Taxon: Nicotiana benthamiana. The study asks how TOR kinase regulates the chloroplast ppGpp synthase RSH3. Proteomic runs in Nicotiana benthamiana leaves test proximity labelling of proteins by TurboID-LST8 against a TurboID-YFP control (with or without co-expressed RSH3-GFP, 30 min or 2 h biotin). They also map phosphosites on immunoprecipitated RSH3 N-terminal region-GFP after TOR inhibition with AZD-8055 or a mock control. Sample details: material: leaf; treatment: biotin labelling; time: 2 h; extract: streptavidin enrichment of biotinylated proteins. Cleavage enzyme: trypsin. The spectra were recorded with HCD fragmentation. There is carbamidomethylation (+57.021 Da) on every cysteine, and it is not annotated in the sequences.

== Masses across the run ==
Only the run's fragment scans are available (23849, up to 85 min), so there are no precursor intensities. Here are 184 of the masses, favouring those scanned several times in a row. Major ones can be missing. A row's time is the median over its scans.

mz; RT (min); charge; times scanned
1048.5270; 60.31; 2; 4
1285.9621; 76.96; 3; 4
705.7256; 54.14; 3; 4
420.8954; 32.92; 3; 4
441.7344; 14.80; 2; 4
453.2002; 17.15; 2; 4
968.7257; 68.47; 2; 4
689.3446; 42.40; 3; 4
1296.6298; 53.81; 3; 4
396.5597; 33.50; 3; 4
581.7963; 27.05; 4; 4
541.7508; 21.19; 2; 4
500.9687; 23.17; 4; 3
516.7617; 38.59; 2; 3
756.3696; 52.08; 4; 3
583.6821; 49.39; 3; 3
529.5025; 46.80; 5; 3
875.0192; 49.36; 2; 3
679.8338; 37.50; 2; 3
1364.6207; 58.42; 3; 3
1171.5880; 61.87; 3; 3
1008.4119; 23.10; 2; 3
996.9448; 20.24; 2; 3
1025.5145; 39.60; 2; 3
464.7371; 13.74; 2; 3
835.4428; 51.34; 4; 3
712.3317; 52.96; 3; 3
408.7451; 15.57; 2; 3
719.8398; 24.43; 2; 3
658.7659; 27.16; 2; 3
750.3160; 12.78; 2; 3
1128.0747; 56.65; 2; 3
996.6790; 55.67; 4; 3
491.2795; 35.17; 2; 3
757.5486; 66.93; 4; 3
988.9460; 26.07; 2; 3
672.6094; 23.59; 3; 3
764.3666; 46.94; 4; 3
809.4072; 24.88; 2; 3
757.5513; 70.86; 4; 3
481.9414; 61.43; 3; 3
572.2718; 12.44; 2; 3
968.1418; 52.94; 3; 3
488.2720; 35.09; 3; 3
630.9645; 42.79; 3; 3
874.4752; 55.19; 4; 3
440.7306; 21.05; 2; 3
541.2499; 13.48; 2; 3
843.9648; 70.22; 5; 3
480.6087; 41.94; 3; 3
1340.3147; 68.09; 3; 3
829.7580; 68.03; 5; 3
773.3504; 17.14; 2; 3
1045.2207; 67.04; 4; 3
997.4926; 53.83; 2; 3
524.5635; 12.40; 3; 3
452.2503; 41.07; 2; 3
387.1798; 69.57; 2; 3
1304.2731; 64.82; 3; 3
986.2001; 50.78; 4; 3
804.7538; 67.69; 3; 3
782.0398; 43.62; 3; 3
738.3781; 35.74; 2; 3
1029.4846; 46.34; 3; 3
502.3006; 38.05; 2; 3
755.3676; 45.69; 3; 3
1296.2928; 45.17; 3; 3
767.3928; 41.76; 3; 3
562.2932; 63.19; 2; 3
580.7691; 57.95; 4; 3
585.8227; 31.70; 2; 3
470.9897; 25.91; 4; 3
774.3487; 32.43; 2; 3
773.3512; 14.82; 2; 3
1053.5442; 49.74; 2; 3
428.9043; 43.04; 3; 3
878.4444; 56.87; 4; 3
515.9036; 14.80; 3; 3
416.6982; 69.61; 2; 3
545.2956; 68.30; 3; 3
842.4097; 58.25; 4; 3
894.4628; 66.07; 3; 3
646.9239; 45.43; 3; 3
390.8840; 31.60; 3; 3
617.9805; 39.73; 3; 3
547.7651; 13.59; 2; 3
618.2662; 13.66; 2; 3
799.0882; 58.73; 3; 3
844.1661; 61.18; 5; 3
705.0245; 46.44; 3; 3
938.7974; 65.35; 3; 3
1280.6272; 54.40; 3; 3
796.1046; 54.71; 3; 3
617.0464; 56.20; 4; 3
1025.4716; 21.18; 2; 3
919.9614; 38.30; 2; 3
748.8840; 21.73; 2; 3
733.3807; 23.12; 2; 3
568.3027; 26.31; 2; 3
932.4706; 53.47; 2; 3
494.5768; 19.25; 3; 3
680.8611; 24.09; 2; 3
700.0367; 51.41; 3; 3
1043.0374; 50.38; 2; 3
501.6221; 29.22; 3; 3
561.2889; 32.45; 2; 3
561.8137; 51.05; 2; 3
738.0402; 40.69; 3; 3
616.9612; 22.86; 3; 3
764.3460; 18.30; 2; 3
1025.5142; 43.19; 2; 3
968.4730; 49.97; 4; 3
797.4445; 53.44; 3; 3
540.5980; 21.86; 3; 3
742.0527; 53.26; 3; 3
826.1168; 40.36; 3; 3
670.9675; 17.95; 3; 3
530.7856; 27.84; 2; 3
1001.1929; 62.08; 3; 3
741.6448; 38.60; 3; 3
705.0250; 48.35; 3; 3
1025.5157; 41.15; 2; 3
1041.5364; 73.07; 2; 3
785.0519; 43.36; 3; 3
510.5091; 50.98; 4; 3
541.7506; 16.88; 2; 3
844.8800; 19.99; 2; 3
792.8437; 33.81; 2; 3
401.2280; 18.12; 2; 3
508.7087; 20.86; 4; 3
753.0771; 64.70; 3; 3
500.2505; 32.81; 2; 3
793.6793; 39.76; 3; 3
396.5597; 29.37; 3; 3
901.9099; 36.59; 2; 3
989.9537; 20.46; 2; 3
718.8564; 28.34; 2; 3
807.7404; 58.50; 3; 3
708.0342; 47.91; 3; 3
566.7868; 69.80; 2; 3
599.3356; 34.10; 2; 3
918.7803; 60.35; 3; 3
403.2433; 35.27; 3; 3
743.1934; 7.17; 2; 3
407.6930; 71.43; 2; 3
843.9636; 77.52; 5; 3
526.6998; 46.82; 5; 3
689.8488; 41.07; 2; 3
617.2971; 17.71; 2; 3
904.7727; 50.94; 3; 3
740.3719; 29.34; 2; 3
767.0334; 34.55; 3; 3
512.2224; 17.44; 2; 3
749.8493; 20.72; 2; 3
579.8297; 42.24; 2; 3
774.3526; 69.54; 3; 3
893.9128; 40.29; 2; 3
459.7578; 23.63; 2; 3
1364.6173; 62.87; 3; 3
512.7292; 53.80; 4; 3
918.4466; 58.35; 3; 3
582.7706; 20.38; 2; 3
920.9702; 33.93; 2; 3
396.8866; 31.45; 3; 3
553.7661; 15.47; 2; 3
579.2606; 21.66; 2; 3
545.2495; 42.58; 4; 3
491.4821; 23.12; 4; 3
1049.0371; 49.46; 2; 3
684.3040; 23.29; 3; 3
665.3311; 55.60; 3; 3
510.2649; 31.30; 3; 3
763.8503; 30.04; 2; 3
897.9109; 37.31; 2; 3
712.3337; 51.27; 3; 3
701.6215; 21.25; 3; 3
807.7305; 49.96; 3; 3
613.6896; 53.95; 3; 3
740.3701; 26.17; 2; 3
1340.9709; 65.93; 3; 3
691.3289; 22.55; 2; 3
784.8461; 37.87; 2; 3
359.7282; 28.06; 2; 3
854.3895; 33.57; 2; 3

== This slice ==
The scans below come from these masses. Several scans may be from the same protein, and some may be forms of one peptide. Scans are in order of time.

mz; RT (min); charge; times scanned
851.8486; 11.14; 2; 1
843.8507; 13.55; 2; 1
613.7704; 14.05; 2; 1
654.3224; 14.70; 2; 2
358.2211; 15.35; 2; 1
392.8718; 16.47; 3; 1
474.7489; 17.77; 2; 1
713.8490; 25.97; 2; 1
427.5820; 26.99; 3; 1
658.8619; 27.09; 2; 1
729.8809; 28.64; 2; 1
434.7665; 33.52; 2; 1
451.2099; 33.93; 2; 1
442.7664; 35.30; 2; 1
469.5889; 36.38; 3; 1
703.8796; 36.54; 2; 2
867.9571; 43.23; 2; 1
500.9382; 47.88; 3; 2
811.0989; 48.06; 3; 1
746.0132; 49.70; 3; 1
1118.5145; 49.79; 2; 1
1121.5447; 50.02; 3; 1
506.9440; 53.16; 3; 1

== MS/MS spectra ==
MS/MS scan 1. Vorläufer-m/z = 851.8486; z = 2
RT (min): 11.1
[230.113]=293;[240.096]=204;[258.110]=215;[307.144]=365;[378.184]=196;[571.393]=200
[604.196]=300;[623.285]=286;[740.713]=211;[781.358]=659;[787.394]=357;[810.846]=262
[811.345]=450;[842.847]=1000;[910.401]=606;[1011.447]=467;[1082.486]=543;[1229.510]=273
Peaks accounted for:
230.113	a2
240.096	b2-H2O
258.110	b2
307.144	y2
378.184	y3
604.196	b5-NH3
623.285	y6
781.358	y8
842.847	prec-H2O²⁺
910.401	y9
1011.447	y10
1082.486	y11
1229.510	y12
Peptide candidates: {"QESEM[+15.9949]ATEGTTGSACK": "99%"}
Protein: Guanine nucleotide-binding protein subunit beta-like protein (LOC104225937, A0A1U7WN71, Nicotiana sylvestris)

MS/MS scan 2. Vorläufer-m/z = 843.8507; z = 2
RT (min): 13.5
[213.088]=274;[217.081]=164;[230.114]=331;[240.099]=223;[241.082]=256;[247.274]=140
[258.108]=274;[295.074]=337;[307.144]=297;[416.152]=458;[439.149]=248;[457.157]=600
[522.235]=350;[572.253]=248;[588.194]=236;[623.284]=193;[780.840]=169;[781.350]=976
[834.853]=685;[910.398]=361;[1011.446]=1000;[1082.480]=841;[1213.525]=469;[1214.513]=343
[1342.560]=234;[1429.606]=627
Against scan 1, the neutral mass is about 16.00 Da lighter. The peaks in common include that scan's b2, y2, y6, y8, y9, y10 and y11. Moved by the same mass: scan 1's y12 to 1213.525.
Peaks accounted for:
217.081	internal ES
230.114	a2
240.099	b2-H2O
241.082	b2-NH3
258.108	b2
307.144	y2
457.157	b4-NH3
522.235	y5
588.194	b5-NH3
623.284	y6
781.350	y8
834.853	prec-H2O²⁺
910.398	y9
1011.446	y10
1082.480	y11
1213.525	y12
1342.560	y13
1429.606	y14
Peptide candidates: {"QESEMATEGTTGSACK": "99%"}
Protein: Guanine nucleotide-binding protein subunit beta-like protein (LOC104225937, A0A1U7WN71, Nicotiana sylvestris)

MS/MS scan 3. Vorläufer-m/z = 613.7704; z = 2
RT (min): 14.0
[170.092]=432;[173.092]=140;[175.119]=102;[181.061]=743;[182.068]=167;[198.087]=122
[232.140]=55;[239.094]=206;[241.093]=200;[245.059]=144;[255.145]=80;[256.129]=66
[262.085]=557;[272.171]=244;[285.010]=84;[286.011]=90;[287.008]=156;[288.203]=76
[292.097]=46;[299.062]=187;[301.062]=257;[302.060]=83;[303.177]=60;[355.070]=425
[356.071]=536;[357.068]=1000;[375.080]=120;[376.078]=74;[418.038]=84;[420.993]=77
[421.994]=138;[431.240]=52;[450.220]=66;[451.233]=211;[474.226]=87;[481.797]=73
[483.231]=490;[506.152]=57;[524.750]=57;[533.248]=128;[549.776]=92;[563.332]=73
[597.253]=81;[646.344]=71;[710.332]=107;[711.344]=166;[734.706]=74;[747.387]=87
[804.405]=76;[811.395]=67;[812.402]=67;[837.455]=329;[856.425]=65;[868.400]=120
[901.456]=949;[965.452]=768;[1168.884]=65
Peaks accounted for:
175.119	y1
198.087	b2-CH4SO
232.140	y2
245.059	b2-NH3
256.129	internal PGT
262.085	b2
474.226	y9-H2O²⁺
483.231	y9²⁺
597.253	y5
710.332	y6
868.400	y8
965.452	y9
Peptide candidates: {"NM[+15.9949]PGTIM[+31.9898]AMGR": "65%", "NM[+15.9949]PGTIMAM[+31.9898]GR": "20%"}
Positional isomers that this scan does not fully resolve.
Protein: dihydroxy-acid dehydratase (LOC104249680, A0A1U7YZ94, Nicotiana sylvestris)

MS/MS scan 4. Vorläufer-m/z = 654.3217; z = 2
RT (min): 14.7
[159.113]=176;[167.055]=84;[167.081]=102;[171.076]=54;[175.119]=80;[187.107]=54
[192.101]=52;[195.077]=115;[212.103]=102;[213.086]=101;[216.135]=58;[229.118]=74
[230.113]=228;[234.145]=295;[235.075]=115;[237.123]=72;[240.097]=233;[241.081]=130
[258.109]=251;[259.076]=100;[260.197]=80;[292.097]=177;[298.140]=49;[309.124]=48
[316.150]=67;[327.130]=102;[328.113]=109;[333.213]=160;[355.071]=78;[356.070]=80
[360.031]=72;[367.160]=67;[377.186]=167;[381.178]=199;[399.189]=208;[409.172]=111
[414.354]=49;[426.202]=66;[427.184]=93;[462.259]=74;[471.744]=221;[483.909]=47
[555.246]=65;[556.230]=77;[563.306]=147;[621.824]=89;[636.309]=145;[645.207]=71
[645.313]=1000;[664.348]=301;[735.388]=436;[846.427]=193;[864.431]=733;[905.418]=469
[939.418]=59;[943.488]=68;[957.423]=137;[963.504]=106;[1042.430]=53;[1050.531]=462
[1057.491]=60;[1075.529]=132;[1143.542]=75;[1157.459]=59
Peaks accounted for:
159.113	internal SV-CO
187.107	internal SV
216.135	y2-H2O
229.118	internal VE
230.113	a2
234.145	y2
240.097	b2-H2O
241.081	b2-NH3
258.109	b2
298.140	internal ESV-H2O
316.150	internal ESV
327.130	b3-H2O
328.113	b3-NH3
333.213	y3
426.202	b4-H2O
427.184	b4-NH3
462.259	y4
555.246	b5-H2O
556.230	b5-NH3
563.306	y5
645.313	prec-H2O²⁺
664.348	y6
735.388	y7
846.427	y8-H2O
864.431	y8
957.423	b9-H2O
963.504	y9
1050.531	y10
Peptide candidates: {"QESVEATTEVSK": "75%"}

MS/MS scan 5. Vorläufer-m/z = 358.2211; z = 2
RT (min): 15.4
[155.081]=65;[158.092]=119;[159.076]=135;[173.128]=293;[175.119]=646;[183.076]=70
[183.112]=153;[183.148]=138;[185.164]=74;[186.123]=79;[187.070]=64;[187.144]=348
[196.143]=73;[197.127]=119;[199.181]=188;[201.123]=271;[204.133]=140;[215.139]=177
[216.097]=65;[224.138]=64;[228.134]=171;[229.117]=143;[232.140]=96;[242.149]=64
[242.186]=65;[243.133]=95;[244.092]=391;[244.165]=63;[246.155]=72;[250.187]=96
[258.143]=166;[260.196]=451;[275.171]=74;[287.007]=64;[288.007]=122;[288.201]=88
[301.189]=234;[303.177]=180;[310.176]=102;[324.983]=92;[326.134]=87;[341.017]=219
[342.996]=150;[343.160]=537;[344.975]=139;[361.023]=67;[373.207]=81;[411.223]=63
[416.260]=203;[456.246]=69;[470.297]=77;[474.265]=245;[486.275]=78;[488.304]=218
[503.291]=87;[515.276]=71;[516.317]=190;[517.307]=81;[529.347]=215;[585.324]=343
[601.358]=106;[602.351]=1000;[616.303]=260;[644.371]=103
Peaks accounted for: no ion series assigned
Peptide candidates: not identified

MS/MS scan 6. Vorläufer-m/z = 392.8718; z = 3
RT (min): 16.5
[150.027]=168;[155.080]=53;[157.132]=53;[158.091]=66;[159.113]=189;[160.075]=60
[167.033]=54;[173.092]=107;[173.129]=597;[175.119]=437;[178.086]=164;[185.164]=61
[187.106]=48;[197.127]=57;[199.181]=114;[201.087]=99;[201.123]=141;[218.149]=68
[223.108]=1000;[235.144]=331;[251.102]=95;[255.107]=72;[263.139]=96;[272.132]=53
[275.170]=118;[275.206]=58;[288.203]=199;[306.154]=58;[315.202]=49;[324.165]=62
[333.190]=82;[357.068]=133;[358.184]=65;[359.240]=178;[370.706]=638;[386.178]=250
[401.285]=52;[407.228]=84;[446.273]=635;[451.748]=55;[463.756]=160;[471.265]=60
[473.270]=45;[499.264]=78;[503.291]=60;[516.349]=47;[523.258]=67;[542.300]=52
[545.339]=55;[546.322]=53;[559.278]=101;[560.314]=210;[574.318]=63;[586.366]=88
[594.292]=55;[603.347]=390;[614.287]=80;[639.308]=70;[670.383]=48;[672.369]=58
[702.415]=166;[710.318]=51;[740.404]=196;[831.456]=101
Peaks accounted for:
201.123	y2-NH3
218.149	y2
223.108	a2
251.102	b2
275.170	y3
306.154	internal SVH-H2O
324.165	internal SVH
370.706	y8²⁺
386.178	b8-H2O²⁺
463.756	y10²⁺
546.322	y6
603.347	y7
740.404	y8
Peptide candidates: {"SYSVHGSALGAK": "99%"}
Protein: transketolase (LOC104230044, A0A1U7WM95, Nicotiana sylvestris)

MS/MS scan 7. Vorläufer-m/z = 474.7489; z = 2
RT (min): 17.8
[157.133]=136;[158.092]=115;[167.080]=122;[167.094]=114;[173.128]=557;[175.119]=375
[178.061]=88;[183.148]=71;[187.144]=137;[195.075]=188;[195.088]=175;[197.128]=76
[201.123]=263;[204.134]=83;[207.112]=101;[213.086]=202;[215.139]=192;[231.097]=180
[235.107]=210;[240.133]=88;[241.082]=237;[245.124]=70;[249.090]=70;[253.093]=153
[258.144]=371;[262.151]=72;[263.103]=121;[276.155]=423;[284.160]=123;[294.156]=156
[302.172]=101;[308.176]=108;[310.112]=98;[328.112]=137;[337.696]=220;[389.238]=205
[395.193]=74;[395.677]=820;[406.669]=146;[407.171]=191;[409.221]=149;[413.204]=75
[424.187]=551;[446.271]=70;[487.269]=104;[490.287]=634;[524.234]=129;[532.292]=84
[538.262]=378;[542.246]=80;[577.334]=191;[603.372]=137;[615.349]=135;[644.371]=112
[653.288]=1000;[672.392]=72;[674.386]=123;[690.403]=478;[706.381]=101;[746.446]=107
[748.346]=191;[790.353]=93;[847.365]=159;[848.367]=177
Peaks accounted for:
231.097	a2
241.082	b2-H2O
258.144	y2-H2O
276.155	y2
284.160	internal SLT-H2O
302.172	internal SLT
328.112	b3-H2O
389.238	y3
490.287	y4
542.246	b5-H2O
603.372	y5
672.392	y6-H2O
690.403	y6
Peptide candidates: {"EESLTIEK": "99%"}
Protein: Membrane protein of ER body-like protein isoform X1 (LOC104242138, A0A1U7Y0K2, Nicotiana sylvestris)

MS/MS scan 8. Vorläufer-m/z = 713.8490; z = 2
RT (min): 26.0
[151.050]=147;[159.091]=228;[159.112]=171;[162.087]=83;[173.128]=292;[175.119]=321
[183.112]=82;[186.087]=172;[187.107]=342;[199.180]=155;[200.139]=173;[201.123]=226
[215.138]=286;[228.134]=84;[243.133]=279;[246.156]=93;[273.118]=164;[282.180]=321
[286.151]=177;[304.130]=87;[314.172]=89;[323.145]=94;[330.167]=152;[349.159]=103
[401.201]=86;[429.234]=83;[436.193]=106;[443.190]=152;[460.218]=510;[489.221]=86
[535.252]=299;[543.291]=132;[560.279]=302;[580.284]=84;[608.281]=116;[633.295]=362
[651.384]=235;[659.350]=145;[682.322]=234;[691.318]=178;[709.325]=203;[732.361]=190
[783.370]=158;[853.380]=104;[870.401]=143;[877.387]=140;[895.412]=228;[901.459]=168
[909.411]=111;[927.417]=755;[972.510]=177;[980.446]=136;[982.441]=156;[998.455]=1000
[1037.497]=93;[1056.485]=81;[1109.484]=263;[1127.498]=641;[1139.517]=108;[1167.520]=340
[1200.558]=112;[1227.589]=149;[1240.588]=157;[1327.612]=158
Peaks accounted for:
159.091	W immonium
159.112	a2
173.128	internal SI-CO
183.112	internal SI-H2O
187.107	b2
201.123	internal SI
215.138	internal IE-CO
243.133	internal IE
282.180	b3-H2O
314.172	internal IEA
330.167	internal SIE
401.201	internal SIEA
429.234	b4
460.218	y3-H2O
535.252	y4
682.322	y5
783.370	y6
853.380	y7-NH3
870.401	y7
909.411	y8-H2O
927.417	y8
980.446	y9-H2O
998.455	y9
1109.484	y10-H2O
1127.498	y10
1240.588	y11
1327.612	y12
Peptide candidates: {"VSIEAGSTFGW[+15.9949]EK": "70%"}
Protein: transketolase (LOC104230044, A0A1U7WM95, Nicotiana sylvestris), if the peptide is right

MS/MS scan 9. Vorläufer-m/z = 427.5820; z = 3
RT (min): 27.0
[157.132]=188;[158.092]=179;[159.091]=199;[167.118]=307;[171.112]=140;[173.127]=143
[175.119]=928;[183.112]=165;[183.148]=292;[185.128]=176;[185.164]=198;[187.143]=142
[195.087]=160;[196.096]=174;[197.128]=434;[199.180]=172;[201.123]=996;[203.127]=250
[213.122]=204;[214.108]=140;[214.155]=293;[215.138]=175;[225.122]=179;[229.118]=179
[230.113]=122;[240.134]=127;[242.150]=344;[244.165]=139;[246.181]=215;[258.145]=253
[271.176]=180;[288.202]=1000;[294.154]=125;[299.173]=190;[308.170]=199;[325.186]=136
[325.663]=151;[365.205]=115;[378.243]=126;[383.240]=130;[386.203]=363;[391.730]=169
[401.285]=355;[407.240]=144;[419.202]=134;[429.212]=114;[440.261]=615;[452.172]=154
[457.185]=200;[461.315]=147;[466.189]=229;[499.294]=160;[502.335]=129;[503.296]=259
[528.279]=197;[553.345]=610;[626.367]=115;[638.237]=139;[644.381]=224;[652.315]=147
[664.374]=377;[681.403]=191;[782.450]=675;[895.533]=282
Peaks accounted for:
240.134	b3-H2O
246.181	y2
258.145	b3
294.154	internal GHV
299.173	internal GLQ
308.170	internal LGH
383.240	y3
386.203	b4
391.730	y7²⁺
407.240	internal LGHV
440.261	y4
503.296	y9-H2O²⁺
553.345	y5
664.374	y6-NH3
681.403	y6
782.450	y7
895.533	y8
Peptide candidates: {"SGLQITQLGHVK": "99%"}
Protein: Chloroplast stem-loop binding protein of 41 kDa b, chloroplastic (LOC107782473, A0A1S3Z334, Nicotiana tabacum)

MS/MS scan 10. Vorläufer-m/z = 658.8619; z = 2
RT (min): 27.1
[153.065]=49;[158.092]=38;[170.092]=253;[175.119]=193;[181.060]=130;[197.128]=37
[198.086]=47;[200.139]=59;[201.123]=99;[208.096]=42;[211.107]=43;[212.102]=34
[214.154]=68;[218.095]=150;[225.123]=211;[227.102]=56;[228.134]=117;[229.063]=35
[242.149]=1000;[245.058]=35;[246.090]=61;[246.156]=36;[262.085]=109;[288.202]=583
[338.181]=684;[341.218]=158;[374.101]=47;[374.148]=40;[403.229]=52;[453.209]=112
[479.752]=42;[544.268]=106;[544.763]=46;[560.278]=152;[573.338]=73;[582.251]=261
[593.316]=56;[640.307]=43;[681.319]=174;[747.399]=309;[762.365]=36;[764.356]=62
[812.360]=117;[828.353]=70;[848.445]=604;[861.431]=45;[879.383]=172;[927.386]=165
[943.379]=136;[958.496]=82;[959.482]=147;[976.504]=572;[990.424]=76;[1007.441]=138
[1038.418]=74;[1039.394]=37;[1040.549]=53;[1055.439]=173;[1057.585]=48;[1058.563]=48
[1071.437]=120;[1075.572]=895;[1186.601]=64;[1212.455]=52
Peaks accounted for:
158.092	y1-NH3
175.119	y1
200.139	internal QV-CO
214.154	a2
225.123	b2-NH3
228.134	internal QV
242.149	b2
288.202	y2
341.218	b3
403.229	y3
479.752	y9-H2O²⁺
573.338	y5
593.316	y11-H2O²⁺
747.399	y7
848.445	y8
958.496	y9-H2O
959.482	y9-NH3
976.504	y9
1075.572	y10
1186.601	y11-NH3
Peptide candidates: {"LQVQTSSGLDLR": "99%"}
Protein: Citrate synthase (LOC104240548, A0A1U7XS13, Nicotiana sylvestris)

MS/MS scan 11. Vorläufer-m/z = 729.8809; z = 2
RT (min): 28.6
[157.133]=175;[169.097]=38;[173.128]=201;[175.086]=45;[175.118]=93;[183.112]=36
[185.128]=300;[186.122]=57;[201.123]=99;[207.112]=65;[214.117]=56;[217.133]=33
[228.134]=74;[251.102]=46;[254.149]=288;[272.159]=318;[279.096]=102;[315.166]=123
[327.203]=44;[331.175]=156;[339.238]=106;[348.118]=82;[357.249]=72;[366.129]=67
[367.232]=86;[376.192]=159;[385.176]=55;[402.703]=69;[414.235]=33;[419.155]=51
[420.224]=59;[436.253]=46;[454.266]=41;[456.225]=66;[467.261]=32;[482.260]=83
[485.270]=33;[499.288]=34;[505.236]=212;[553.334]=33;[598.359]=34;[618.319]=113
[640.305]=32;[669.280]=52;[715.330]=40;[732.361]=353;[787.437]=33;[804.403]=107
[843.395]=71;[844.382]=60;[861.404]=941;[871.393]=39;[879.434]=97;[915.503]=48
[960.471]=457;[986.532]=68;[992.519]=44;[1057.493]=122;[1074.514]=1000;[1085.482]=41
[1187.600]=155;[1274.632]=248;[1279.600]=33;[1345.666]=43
Peaks accounted for:
157.133	a2
173.128	internal SI-CO
175.118	y1
183.112	internal SI-H2O
185.128	b2
186.122	internal NV-CO
201.123	internal SI
214.117	internal NV
228.134	internal IN
254.149	b3-H2O
272.159	b3
315.166	internal SIN
327.203	internal INV
367.232	b4-H2O
376.192	y3
414.235	internal SINV
482.260	b5-NH3
499.288	b5
505.236	y4
598.359	b6
618.319	y5
715.330	y6-NH3
732.361	y6
843.395	y7-H2O
844.382	y7-NH3
861.404	y7
960.471	y8
1057.493	y9-NH3
1074.514	y9
1187.600	y10
1274.632	y11
1345.666	y12
Peptide candidates: {"LASINVENIESNR": "99%"}
Protein: Fructose-bisphosphate aldolase (LOC104245697, A0A1U7YCG5, Nicotiana sylvestris)

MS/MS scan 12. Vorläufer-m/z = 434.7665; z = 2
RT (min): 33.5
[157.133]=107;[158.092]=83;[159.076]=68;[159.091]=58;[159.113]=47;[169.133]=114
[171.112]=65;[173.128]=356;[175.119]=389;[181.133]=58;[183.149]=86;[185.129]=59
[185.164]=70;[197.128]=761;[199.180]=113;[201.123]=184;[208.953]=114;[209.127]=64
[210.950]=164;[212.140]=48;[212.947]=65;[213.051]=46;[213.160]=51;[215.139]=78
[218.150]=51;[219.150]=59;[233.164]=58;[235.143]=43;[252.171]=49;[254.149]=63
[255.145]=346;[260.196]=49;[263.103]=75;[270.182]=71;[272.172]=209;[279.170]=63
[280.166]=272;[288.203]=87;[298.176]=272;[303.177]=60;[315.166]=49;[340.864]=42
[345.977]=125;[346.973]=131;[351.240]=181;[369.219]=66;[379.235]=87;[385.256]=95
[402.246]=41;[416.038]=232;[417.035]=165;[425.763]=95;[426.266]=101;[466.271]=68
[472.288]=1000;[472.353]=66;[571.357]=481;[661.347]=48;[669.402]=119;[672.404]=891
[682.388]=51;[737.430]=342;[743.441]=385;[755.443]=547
Peaks accounted for:
158.092	y1-NH3
169.133	internal PV-CO
173.128	a2
175.119	y1
197.128	internal PV
201.123	b2
255.145	y2-NH3
270.182	a3
272.172	y2
280.166	b3-H2O
298.176	b3
369.219	y7-H2O²⁺
379.235	b4-H2O
385.256	y3
425.763	prec-H2O²⁺
426.266	prec-H2O²⁺ isotope
466.271	b5-H2O
472.288	y4
571.357	y5
737.430	y7-H2O
755.443	y7
Peptide candidates: {"LSPVSIPR": "50%", "LSPVSLPR": "50%"}
The I/L forms fit the peaks equally well.
Protein: Uncharacterized protein LOC104225821 isoform X1 (LOC104225821, A0A1U7WBH7, Nicotiana sylvestris)

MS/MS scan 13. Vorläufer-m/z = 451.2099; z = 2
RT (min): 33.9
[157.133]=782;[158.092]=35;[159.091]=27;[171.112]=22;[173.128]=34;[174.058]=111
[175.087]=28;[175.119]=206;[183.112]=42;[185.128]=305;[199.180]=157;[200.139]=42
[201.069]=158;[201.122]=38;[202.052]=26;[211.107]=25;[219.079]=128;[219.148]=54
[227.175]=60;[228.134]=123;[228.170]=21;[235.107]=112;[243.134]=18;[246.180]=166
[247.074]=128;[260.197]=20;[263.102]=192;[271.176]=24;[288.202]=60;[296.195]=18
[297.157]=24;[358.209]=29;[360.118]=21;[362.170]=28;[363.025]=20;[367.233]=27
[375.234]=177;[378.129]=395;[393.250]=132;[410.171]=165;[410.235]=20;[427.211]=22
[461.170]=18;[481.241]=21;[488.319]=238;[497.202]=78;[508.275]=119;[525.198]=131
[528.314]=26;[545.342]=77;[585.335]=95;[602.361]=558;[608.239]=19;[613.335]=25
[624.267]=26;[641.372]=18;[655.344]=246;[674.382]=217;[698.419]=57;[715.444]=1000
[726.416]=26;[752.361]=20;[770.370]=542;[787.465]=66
Peaks accounted for:
219.079	a2
228.170	y2-H2O
246.180	y2
247.074	b2
393.250	y3
508.275	y4
655.344	y5
752.361	y6-H2O
770.370	y6
Peptide candidates: {"MDFDFVK": "99%"}
Protein: Chloroplast stem-loop binding protein of 41 kDa b, chloroplastic (LOC107782473, A0A1S3Z334, Nicotiana tabacum)
Another precursor seems to contribute: AILNLSLR/2 at m/z 450.29, with y1 175.119, b2 185.128, y2 288.202, y3 375.234, y4 488.319, y5 602.361, y6 715.444

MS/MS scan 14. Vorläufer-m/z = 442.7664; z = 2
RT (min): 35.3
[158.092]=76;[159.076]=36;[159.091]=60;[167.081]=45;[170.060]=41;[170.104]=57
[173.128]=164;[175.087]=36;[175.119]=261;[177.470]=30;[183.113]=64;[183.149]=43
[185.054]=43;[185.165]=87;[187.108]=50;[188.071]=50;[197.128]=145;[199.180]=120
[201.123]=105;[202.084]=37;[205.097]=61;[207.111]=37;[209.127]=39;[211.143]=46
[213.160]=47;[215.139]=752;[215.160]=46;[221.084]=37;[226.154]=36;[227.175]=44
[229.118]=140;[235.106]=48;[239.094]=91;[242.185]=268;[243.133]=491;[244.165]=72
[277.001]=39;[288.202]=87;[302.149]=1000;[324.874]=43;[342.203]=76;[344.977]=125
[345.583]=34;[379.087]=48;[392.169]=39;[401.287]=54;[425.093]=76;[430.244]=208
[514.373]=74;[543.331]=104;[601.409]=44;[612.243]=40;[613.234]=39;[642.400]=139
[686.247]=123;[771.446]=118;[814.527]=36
Peaks accounted for:
159.091	W immonium
185.165	internal VL-CO
201.123	internal EV-CO
205.097	y1
213.160	internal VL
215.139	a2
226.154	internal KP
229.118	internal EV
242.185	internal LK
243.133	b2
302.149	y2
342.203	b3
430.244	y3
543.331	y4
642.400	y5
771.446	y6
Peptide candidates: {"LEVLKPW": "99%"}
Protein: Fructose-bisphosphate aldolase (LOC104245697, A0A1U7YCG5, Nicotiana sylvestris)

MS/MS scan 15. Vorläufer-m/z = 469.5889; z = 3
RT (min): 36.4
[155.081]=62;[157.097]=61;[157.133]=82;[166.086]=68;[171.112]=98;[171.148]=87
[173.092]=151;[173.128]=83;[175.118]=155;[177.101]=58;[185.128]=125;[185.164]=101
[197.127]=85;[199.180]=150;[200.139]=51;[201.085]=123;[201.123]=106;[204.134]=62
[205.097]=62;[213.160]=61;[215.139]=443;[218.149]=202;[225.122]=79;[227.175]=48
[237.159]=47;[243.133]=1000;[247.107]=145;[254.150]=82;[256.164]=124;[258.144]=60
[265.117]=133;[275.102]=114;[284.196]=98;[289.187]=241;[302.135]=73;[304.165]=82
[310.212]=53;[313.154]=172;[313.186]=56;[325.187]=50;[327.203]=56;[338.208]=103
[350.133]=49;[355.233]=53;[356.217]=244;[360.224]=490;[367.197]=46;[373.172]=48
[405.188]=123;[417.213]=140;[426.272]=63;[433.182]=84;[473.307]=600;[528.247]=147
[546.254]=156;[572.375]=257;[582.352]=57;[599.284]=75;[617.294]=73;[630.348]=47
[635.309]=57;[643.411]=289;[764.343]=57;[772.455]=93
Peaks accounted for:
200.139	y2-H2O
201.123	y2-NH3
218.149	y2
237.159	y5²⁺
256.164	internal IAA
265.117	a2
275.102	b2-H2O
284.196	internal AVI
289.187	y3
302.135	internal TAE
327.203	internal IAAA
350.133	b3
355.233	internal AVIA
360.224	y4
373.172	internal TAEA
473.307	y5
546.254	b5-H2O
572.375	y6
617.294	b6-H2O
630.348	y13-H2O²⁺
643.411	y7
764.343	b7
772.455	y8
Peptide candidates: {"EYGITAEAVIAAAK": "99%"}
Protein: transketolase (LOC104230044, A0A1U7WM95, Nicotiana sylvestris)

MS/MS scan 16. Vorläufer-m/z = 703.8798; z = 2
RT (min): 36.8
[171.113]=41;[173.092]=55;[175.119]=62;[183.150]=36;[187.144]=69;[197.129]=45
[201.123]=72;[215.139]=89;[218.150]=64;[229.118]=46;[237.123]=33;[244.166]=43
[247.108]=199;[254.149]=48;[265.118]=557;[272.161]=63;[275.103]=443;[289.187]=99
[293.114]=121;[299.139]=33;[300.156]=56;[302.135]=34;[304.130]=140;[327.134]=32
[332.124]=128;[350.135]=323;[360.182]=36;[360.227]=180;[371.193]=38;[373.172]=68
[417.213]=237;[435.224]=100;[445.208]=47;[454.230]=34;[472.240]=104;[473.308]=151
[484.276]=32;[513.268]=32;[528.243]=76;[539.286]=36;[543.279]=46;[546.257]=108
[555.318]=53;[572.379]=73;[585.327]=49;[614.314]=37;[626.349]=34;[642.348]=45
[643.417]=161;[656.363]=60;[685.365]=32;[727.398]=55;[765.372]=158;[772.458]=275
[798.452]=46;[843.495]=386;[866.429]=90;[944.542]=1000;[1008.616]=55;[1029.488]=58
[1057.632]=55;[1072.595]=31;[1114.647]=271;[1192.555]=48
Same neutral mass as scan 15, in a different charge state and at about the same time. Recurring here: scan 15's b3, y2, y3, y4, y5, y6, y7 and y8.
Peaks accounted for:
171.113	internal GI
173.092	internal TA
187.144	internal IT-CO
197.129	internal IT-H2O
201.123	y2-NH3
215.139	internal IT
218.150	y2
265.118	a2
272.161	y3-NH3
275.103	b2-H2O
289.187	y3
293.114	b2
300.156	internal EAV
302.135	internal TAE
332.124	b3-H2O
350.135	b3
360.227	y4
371.193	internal AEAV
373.172	internal TAEA
435.224	internal YGIT
445.208	b4-H2O
473.308	y5
546.257	b5-H2O
572.379	y6
643.417	y7
772.458	y8
843.495	y9
944.542	y10
1057.632	y11
1114.647	y12
Peptide candidates: {"EYGITAEAVIAAAK": "99%"}
Protein: transketolase (LOC104230044, A0A1U7WM95, Nicotiana sylvestris)

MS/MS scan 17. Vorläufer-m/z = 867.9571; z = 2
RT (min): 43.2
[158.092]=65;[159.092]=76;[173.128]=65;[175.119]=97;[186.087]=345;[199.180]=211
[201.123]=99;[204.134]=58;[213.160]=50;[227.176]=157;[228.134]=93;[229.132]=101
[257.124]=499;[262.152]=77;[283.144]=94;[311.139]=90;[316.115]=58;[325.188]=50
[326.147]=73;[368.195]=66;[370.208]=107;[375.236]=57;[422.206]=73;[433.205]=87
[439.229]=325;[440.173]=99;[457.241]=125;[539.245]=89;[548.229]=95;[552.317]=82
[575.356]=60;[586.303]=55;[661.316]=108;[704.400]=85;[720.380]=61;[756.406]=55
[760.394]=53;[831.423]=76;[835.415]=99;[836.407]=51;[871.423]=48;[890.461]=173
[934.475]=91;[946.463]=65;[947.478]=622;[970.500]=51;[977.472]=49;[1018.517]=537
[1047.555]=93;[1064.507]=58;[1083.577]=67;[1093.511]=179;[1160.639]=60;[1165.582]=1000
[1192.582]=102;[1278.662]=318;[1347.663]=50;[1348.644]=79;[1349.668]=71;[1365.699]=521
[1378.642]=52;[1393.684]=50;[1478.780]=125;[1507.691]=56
Peaks accounted for:
158.092	a2
173.128	internal LS-CO
175.119	y1
186.087	b2
199.180	internal II-CO
201.123	internal LS
227.176	internal II
229.132	a3
257.124	b3
262.152	y2
316.115	internal GEE
370.208	b4
375.236	y3
439.229	b5-H2O
457.241	b5
552.317	b6-H2O
575.356	y5
704.400	y6
890.461	y8
947.478	y9
1018.517	y10
1165.582	y11
1278.662	y12
1365.699	y13
1478.780	y14
Peptide candidates: {"NAALSIFAGGEESIISR": "99%"}
Protein: Probable 3-hydroxyisobutyrate dehydrogenase-like 1, mitochondrial (LOC104215683, A0A1U7V6Q4, Nicotiana sylvestris)

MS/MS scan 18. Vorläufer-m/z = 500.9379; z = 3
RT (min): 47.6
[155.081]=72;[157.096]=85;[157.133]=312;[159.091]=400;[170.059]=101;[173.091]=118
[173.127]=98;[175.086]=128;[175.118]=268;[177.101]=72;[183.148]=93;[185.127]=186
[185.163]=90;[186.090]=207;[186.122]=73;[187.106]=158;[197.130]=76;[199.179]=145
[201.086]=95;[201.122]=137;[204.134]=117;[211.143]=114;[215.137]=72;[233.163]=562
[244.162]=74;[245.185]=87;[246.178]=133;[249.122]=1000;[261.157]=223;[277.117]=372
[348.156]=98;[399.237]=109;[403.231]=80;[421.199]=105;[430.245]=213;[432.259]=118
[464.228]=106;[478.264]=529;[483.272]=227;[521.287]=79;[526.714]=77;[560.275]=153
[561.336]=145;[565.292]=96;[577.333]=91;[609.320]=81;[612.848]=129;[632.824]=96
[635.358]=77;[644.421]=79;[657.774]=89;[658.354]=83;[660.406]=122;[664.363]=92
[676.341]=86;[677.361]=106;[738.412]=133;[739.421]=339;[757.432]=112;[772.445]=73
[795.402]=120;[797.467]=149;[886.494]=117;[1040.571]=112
Peaks accounted for:
159.091	W immonium
246.178	y2
249.122	a2
277.117	b2
348.156	b3
399.237	y6²⁺
421.199	b7²⁺
430.245	y3-H2O
561.336	y4
577.333	y9²⁺
612.848	y10²⁺
660.406	y5
677.361	y11²⁺
797.467	y6
1040.571	y8
Peptide candidates: {"FEALGWHVIW[+15.9949]VK": "65%"}
Protein: transketolase (LOC104230044, A0A1U7WM95, Nicotiana sylvestris), if the peptide is right

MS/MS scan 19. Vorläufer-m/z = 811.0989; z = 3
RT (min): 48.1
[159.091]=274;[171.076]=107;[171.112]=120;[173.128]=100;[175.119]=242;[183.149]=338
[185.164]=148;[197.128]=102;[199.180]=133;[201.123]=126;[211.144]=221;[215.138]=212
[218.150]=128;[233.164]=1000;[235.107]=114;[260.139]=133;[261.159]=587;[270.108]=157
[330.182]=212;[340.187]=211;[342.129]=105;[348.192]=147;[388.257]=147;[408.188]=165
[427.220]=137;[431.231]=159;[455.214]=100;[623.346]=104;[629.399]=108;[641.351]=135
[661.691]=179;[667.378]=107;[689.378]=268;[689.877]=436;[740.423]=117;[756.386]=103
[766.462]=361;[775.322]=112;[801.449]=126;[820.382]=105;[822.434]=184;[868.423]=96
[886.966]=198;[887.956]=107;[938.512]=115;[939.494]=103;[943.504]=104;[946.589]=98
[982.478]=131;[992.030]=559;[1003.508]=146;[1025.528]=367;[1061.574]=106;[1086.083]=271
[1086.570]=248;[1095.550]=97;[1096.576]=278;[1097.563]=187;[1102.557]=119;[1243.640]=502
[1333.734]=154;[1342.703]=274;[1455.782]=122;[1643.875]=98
Peaks accounted for:
171.112	internal IG
183.149	internal PI-CO
197.128	internal TL-H2O
201.123	y2-NH3
211.144	internal PI
215.138	internal TL
218.150	y2
233.164	a2
235.107	internal FS
261.159	b2
330.182	b3-H2O
340.187	internal PIE
348.192	b3
388.257	y4
427.220	internal PIES
431.231	b4-H2O
629.399	y6
641.351	internal PIESTL
801.449	y8
822.434	y16²⁺
886.966	y17²⁺
938.512	y9
943.504	y18²⁺
992.030	y19²⁺
1025.528	y10
1086.083	y21²⁺
1096.576	y11
1243.640	y12
1342.703	y13
1455.782	y14
1643.875	y16
Peptide candidates: {"IFSTPIESTLVFASHGDQIGLAK": "99%"}
Protein: a variant or close relative of Uncharacterized protein LOC104219443 (LOC104219443, A0A1U7VU12, Nicotiana sylvestris)

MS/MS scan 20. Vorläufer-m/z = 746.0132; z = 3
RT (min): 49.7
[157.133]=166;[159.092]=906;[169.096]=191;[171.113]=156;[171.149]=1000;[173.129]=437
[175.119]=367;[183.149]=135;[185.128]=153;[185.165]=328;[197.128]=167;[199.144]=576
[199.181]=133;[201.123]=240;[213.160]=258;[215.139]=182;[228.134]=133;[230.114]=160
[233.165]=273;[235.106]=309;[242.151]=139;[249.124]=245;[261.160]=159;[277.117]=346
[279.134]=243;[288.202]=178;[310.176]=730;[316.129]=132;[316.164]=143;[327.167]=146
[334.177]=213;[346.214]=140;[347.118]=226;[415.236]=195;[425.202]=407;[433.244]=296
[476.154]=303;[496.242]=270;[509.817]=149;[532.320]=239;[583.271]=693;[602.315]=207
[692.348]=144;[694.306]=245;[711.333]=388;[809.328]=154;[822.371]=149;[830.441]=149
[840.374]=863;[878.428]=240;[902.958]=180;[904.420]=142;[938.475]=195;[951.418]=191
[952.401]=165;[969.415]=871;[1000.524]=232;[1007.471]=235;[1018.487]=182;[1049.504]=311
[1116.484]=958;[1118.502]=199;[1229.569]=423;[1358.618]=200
Peaks accounted for:
159.092	W immonium
171.149	a2
199.144	b2
233.165	internal LF-CO
235.106	internal SF
249.124	internal FE-CO
261.160	internal LF
277.117	internal FE
310.176	y2
316.129	internal WE
316.164	internal VSF-H2O
334.177	internal VSF
347.118	internal CW
415.236	b4-H2O
425.202	y3
433.244	b4
496.242	y4
532.320	b5
583.271	y5
692.348	b6
694.306	y6-NH3
711.333	y6
822.371	y7-H2O
840.374	y7
878.428	b7
951.418	y8-H2O
952.401	y8-NH3
969.415	y8
1007.471	b8
1116.484	y9
1229.569	y10
1358.618	y11
Peptide candidates: {"VVSFVCWELFEEQSADYK": "99%"}
Protein: transketolase (LOC104230044, A0A1U7WM95, Nicotiana sylvestris)

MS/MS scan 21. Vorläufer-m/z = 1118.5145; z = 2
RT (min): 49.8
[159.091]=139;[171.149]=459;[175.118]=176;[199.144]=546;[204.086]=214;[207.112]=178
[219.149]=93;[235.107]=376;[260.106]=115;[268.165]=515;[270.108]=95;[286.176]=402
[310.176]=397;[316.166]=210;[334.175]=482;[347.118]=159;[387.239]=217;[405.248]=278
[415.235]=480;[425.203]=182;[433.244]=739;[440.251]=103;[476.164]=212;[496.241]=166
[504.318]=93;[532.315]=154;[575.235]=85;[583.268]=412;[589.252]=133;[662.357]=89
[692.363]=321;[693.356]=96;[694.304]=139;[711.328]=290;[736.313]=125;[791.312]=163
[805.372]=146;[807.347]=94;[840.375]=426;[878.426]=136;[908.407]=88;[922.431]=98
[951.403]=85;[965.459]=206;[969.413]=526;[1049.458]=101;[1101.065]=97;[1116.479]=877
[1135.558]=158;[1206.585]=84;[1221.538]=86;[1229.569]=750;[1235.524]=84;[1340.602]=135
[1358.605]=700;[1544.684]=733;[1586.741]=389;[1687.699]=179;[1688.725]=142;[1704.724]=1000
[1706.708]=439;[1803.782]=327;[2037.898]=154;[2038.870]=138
The same neutral mass as scan 20, in a different charge state and at about the same time. Shared peaks include scan 20's y4, y5, y6, y7, y8, y9, y10 and y11.
Peaks accounted for:
159.091	W immonium
171.149	a2
199.144	b2
207.112	internal SF-CO
235.107	internal SF
260.106	internal VC
268.165	b3-H2O
286.176	b3
310.176	y2
316.166	internal VSF-H2O
334.175	internal VSF
347.118	internal CW
405.248	a4
415.235	b4-H2O
425.203	y3
433.244	b4
496.241	y4
504.318	a5
532.315	b5
583.268	y5
694.304	y6-NH3
711.328	y6
840.375	y7
878.426	b7
951.403	y8-H2O
969.413	y8
1116.479	y9
1229.569	y10
1340.602	y11-H2O
1358.605	y11
1544.684	y12
1687.699	y13-NH3
1704.724	y13
1803.782	y14
2037.898	y16
Peptide candidates: {"VVSFVCWELFEEQSADYK": "99%"}
Protein: transketolase (LOC104230044, A0A1U7WM95, Nicotiana sylvestris)

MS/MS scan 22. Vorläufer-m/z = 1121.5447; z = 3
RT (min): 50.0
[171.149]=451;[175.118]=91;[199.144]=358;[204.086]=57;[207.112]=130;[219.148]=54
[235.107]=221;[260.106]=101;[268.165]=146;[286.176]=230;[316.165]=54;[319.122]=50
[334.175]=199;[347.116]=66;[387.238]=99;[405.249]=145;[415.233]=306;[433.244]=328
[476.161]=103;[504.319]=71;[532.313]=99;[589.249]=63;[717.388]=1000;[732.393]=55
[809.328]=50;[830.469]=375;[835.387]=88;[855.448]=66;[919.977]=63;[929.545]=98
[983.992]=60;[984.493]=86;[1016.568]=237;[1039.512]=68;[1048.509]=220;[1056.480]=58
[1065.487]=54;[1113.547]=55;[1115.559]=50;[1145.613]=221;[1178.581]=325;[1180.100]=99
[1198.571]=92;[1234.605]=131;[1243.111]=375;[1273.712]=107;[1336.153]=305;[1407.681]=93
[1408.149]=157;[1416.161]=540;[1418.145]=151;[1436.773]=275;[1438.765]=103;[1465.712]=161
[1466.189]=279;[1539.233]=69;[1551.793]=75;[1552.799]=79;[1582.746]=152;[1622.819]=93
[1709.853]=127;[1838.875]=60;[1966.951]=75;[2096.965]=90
Compared with scan 20, the neutral mass is about 1126.59 Da heavier. Shared peaks include scan 20's b2, b4 and b5. Shifted by that mass: that scan's y2 to 1436.773 (y13 here), y3 to 1551.793 (y14 here), y4 to 1622.819 (y15 here), y5 to 1709.853 (y16 here), y7 to 1966.951 (y18 here).
Peaks accounted for:
171.149	a2
175.118	y1
199.144	b2
207.112	internal SF-CO
235.107	internal SF
260.106	internal VC
268.165	b3-H2O
286.176	b3
316.165	internal VSF-H2O
319.122	internal CW-CO
334.175	internal VSF
347.116	internal CW
405.249	a4
415.233	b4-H2O
433.244	b4
476.161	internal CWE
504.319	a5
532.313	b5
717.388	y7
830.469	y8
855.448	y16²⁺
929.545	y9
983.992	y18²⁺
984.493	y18²⁺ isotope
1016.568	y10
1039.512	y19-H2O²⁺
1048.509	y19²⁺
1113.547	y20-NH3²⁺
1115.559	prec-H2O³⁺
1145.613	y11
1178.581	y21²⁺
1234.605	y22-NH3²⁺
1243.111	y22²⁺
1273.712	y12
1336.153	y23²⁺
1416.161	y24²⁺
1436.773	y13
1465.712	y25²⁺
1539.233	y26²⁺
1551.793	y14
1552.799	y14 isotope
1582.746	y27²⁺
1622.819	y15
1709.853	y16
1966.951	y18
Peptide candidates: {"VVSFVCWELFEEQSADYKESVLPSSVTAR": "99%"}
Protein: transketolase (LOC104230044, A0A1U7WM95, Nicotiana sylvestris)

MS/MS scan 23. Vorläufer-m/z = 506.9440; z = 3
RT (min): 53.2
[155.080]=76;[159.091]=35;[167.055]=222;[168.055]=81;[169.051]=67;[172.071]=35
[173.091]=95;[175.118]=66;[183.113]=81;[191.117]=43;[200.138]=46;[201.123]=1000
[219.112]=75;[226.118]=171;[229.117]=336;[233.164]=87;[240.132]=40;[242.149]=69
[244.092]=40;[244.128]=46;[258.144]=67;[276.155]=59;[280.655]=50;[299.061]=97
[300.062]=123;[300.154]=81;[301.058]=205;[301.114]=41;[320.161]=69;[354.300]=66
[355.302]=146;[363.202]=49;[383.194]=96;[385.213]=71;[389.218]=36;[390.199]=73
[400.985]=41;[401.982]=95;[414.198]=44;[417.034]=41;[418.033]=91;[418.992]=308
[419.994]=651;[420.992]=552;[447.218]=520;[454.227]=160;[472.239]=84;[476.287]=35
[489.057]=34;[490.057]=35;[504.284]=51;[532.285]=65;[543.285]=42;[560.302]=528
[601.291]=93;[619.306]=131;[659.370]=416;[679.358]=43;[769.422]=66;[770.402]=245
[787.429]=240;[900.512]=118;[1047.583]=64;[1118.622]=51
Peaks accounted for:
155.080	internal AT-H2O
172.071	internal GN
173.091	internal AT
191.117	internal AF-CO
201.123	a2
219.112	internal AF
226.118	internal ATA-H2O
229.117	b2
242.149	internal IQ
244.092	internal NE
244.128	internal ATA
258.144	y2-H2O
276.155	y2
280.655	y5²⁺
300.154	b3
301.114	internal GNE
320.161	internal TAF
383.194	b4-H2O
385.213	y7-H2O²⁺
389.218	internal FIQ
390.199	y3
414.198	internal LGNE
447.218	y4
454.227	b5-H2O
472.239	b5
560.302	y5
601.291	b6-H2O
619.306	b6
659.370	y6
769.422	y7-H2O
770.402	y7-NH3
787.429	y7
900.512	y8
1047.583	y9
1118.622	y10
Peptide candidates: {"DLATAFIQVLGNEK": "99%"}
Protein: Chloroplast stem-loop binding protein of 41 kDa b, chloroplastic (LOC107782473, A0A1S3Z334, Nicotiana tabacum)

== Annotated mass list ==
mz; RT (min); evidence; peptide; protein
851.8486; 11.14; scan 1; QESEM[+15.9949]ATEGTTGSACK; Guanine nucleotide-binding protein subunit beta-like protein (A0A1U7WN71)
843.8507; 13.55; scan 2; QESEMATEGTTGSACK; Guanine nucleotide-binding protein subunit beta-like protein (A0A1U7WN71)
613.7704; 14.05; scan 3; NM[+15.9949]PGTIM[+31.9898]AMGR (site uncertain); dihydroxy-acid dehydratase (A0A1U7YZ94)
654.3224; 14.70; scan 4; QESVEATTEVSK (uncertain); -
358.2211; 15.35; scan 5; no label; -
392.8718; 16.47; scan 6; SYSVHGSALGAK; transketolase (A0A1U7WM95)
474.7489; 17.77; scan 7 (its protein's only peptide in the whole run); EESLTIEK; Membrane protein of ER body-like protein isoform X1 (A0A1U7Y0K2) (rests on one peptide)
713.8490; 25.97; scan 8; VSIEAGSTFGW[+15.9949]EK (uncertain); transketolase (A0A1U7WM95), if the peptide is right
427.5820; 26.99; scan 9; SGLQITQLGHVK; Chloroplast stem-loop binding protein of 41 kDa b, chloroplastic (A0A1S3Z334)
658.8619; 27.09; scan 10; LQVQTSSGLDLR; Citrate synthase (A0A1U7XS13)
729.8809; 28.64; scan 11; LASINVENIESNR; Fructose-bisphosphate aldolase (A0A1U7YCG5)
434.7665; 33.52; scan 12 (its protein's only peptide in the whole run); LSPVSIPR (I or L uncertain); Uncharacterized protein LOC104225821 isoform X1 (A0A1U7WBH7) (rests on one peptide)
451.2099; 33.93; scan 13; MDFDFVK; Chloroplast stem-loop binding protein of 41 kDa b, chloroplastic (A0A1S3Z334)
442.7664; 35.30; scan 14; LEVLKPW; Fructose-bisphosphate aldolase (A0A1U7YCG5)
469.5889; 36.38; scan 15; EYGITAEAVIAAAK; transketolase (A0A1U7WM95)
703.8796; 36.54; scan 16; EYGITAEAVIAAAK; transketolase (A0A1U7WM95)
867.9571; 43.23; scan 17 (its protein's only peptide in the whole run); NAALSIFAGGEESIISR; Probable 3-hydroxyisobutyrate dehydrogenase-like 1, mitochondrial (A0A1U7V6Q4) (rests on one peptide)
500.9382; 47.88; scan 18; FEALGWHVIW[+15.9949]VK (uncertain); transketolase (A0A1U7WM95), if the peptide is right
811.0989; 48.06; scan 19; IFSTPIESTLVFASHGDQIGLAK; a variant or close relative of Uncharacterized protein LOC104219443 (A0A1U7VU12)
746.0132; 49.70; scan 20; VVSFVCWELFEEQSADYK; transketolase (A0A1U7WM95)
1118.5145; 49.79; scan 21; VVSFVCWELFEEQSADYK; transketolase (A0A1U7WM95)
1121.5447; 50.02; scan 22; VVSFVCWELFEEQSADYKESVLPSSVTAR; transketolase (A0A1U7WM95)
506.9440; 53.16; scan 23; DLATAFIQVLGNEK; Chloroplast stem-loop binding protein of 41 kDa b, chloroplastic (A0A1S3Z334)

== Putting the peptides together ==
- Scans 6, 15, 16, 20, 21 and 22: 4 peptides of transketolase (LOC104230044, A0A1U7WM95, Nicotiana sylvestris). These scans cover residues 336-347, 658-686 and 725-738 of its 741 residues. Scans 8 and 18 may belong here too.
- Scans 9, 13 and 23: 3 peptides of Chloroplast stem-loop binding protein of 41 kDa b, chloroplastic (LOC107782473, A0A1S3Z334, Nicotiana tabacum). These scans cover residues 117-123 and 240-265 of its 374 residues.
- Scans 11 and 14: 2 peptides of Fructose-bisphosphate aldolase (LOC104245697, A0A1U7YCG5, Nicotiana sylvestris). These scans cover residues 40-52 and 284-290 of its 357 residues.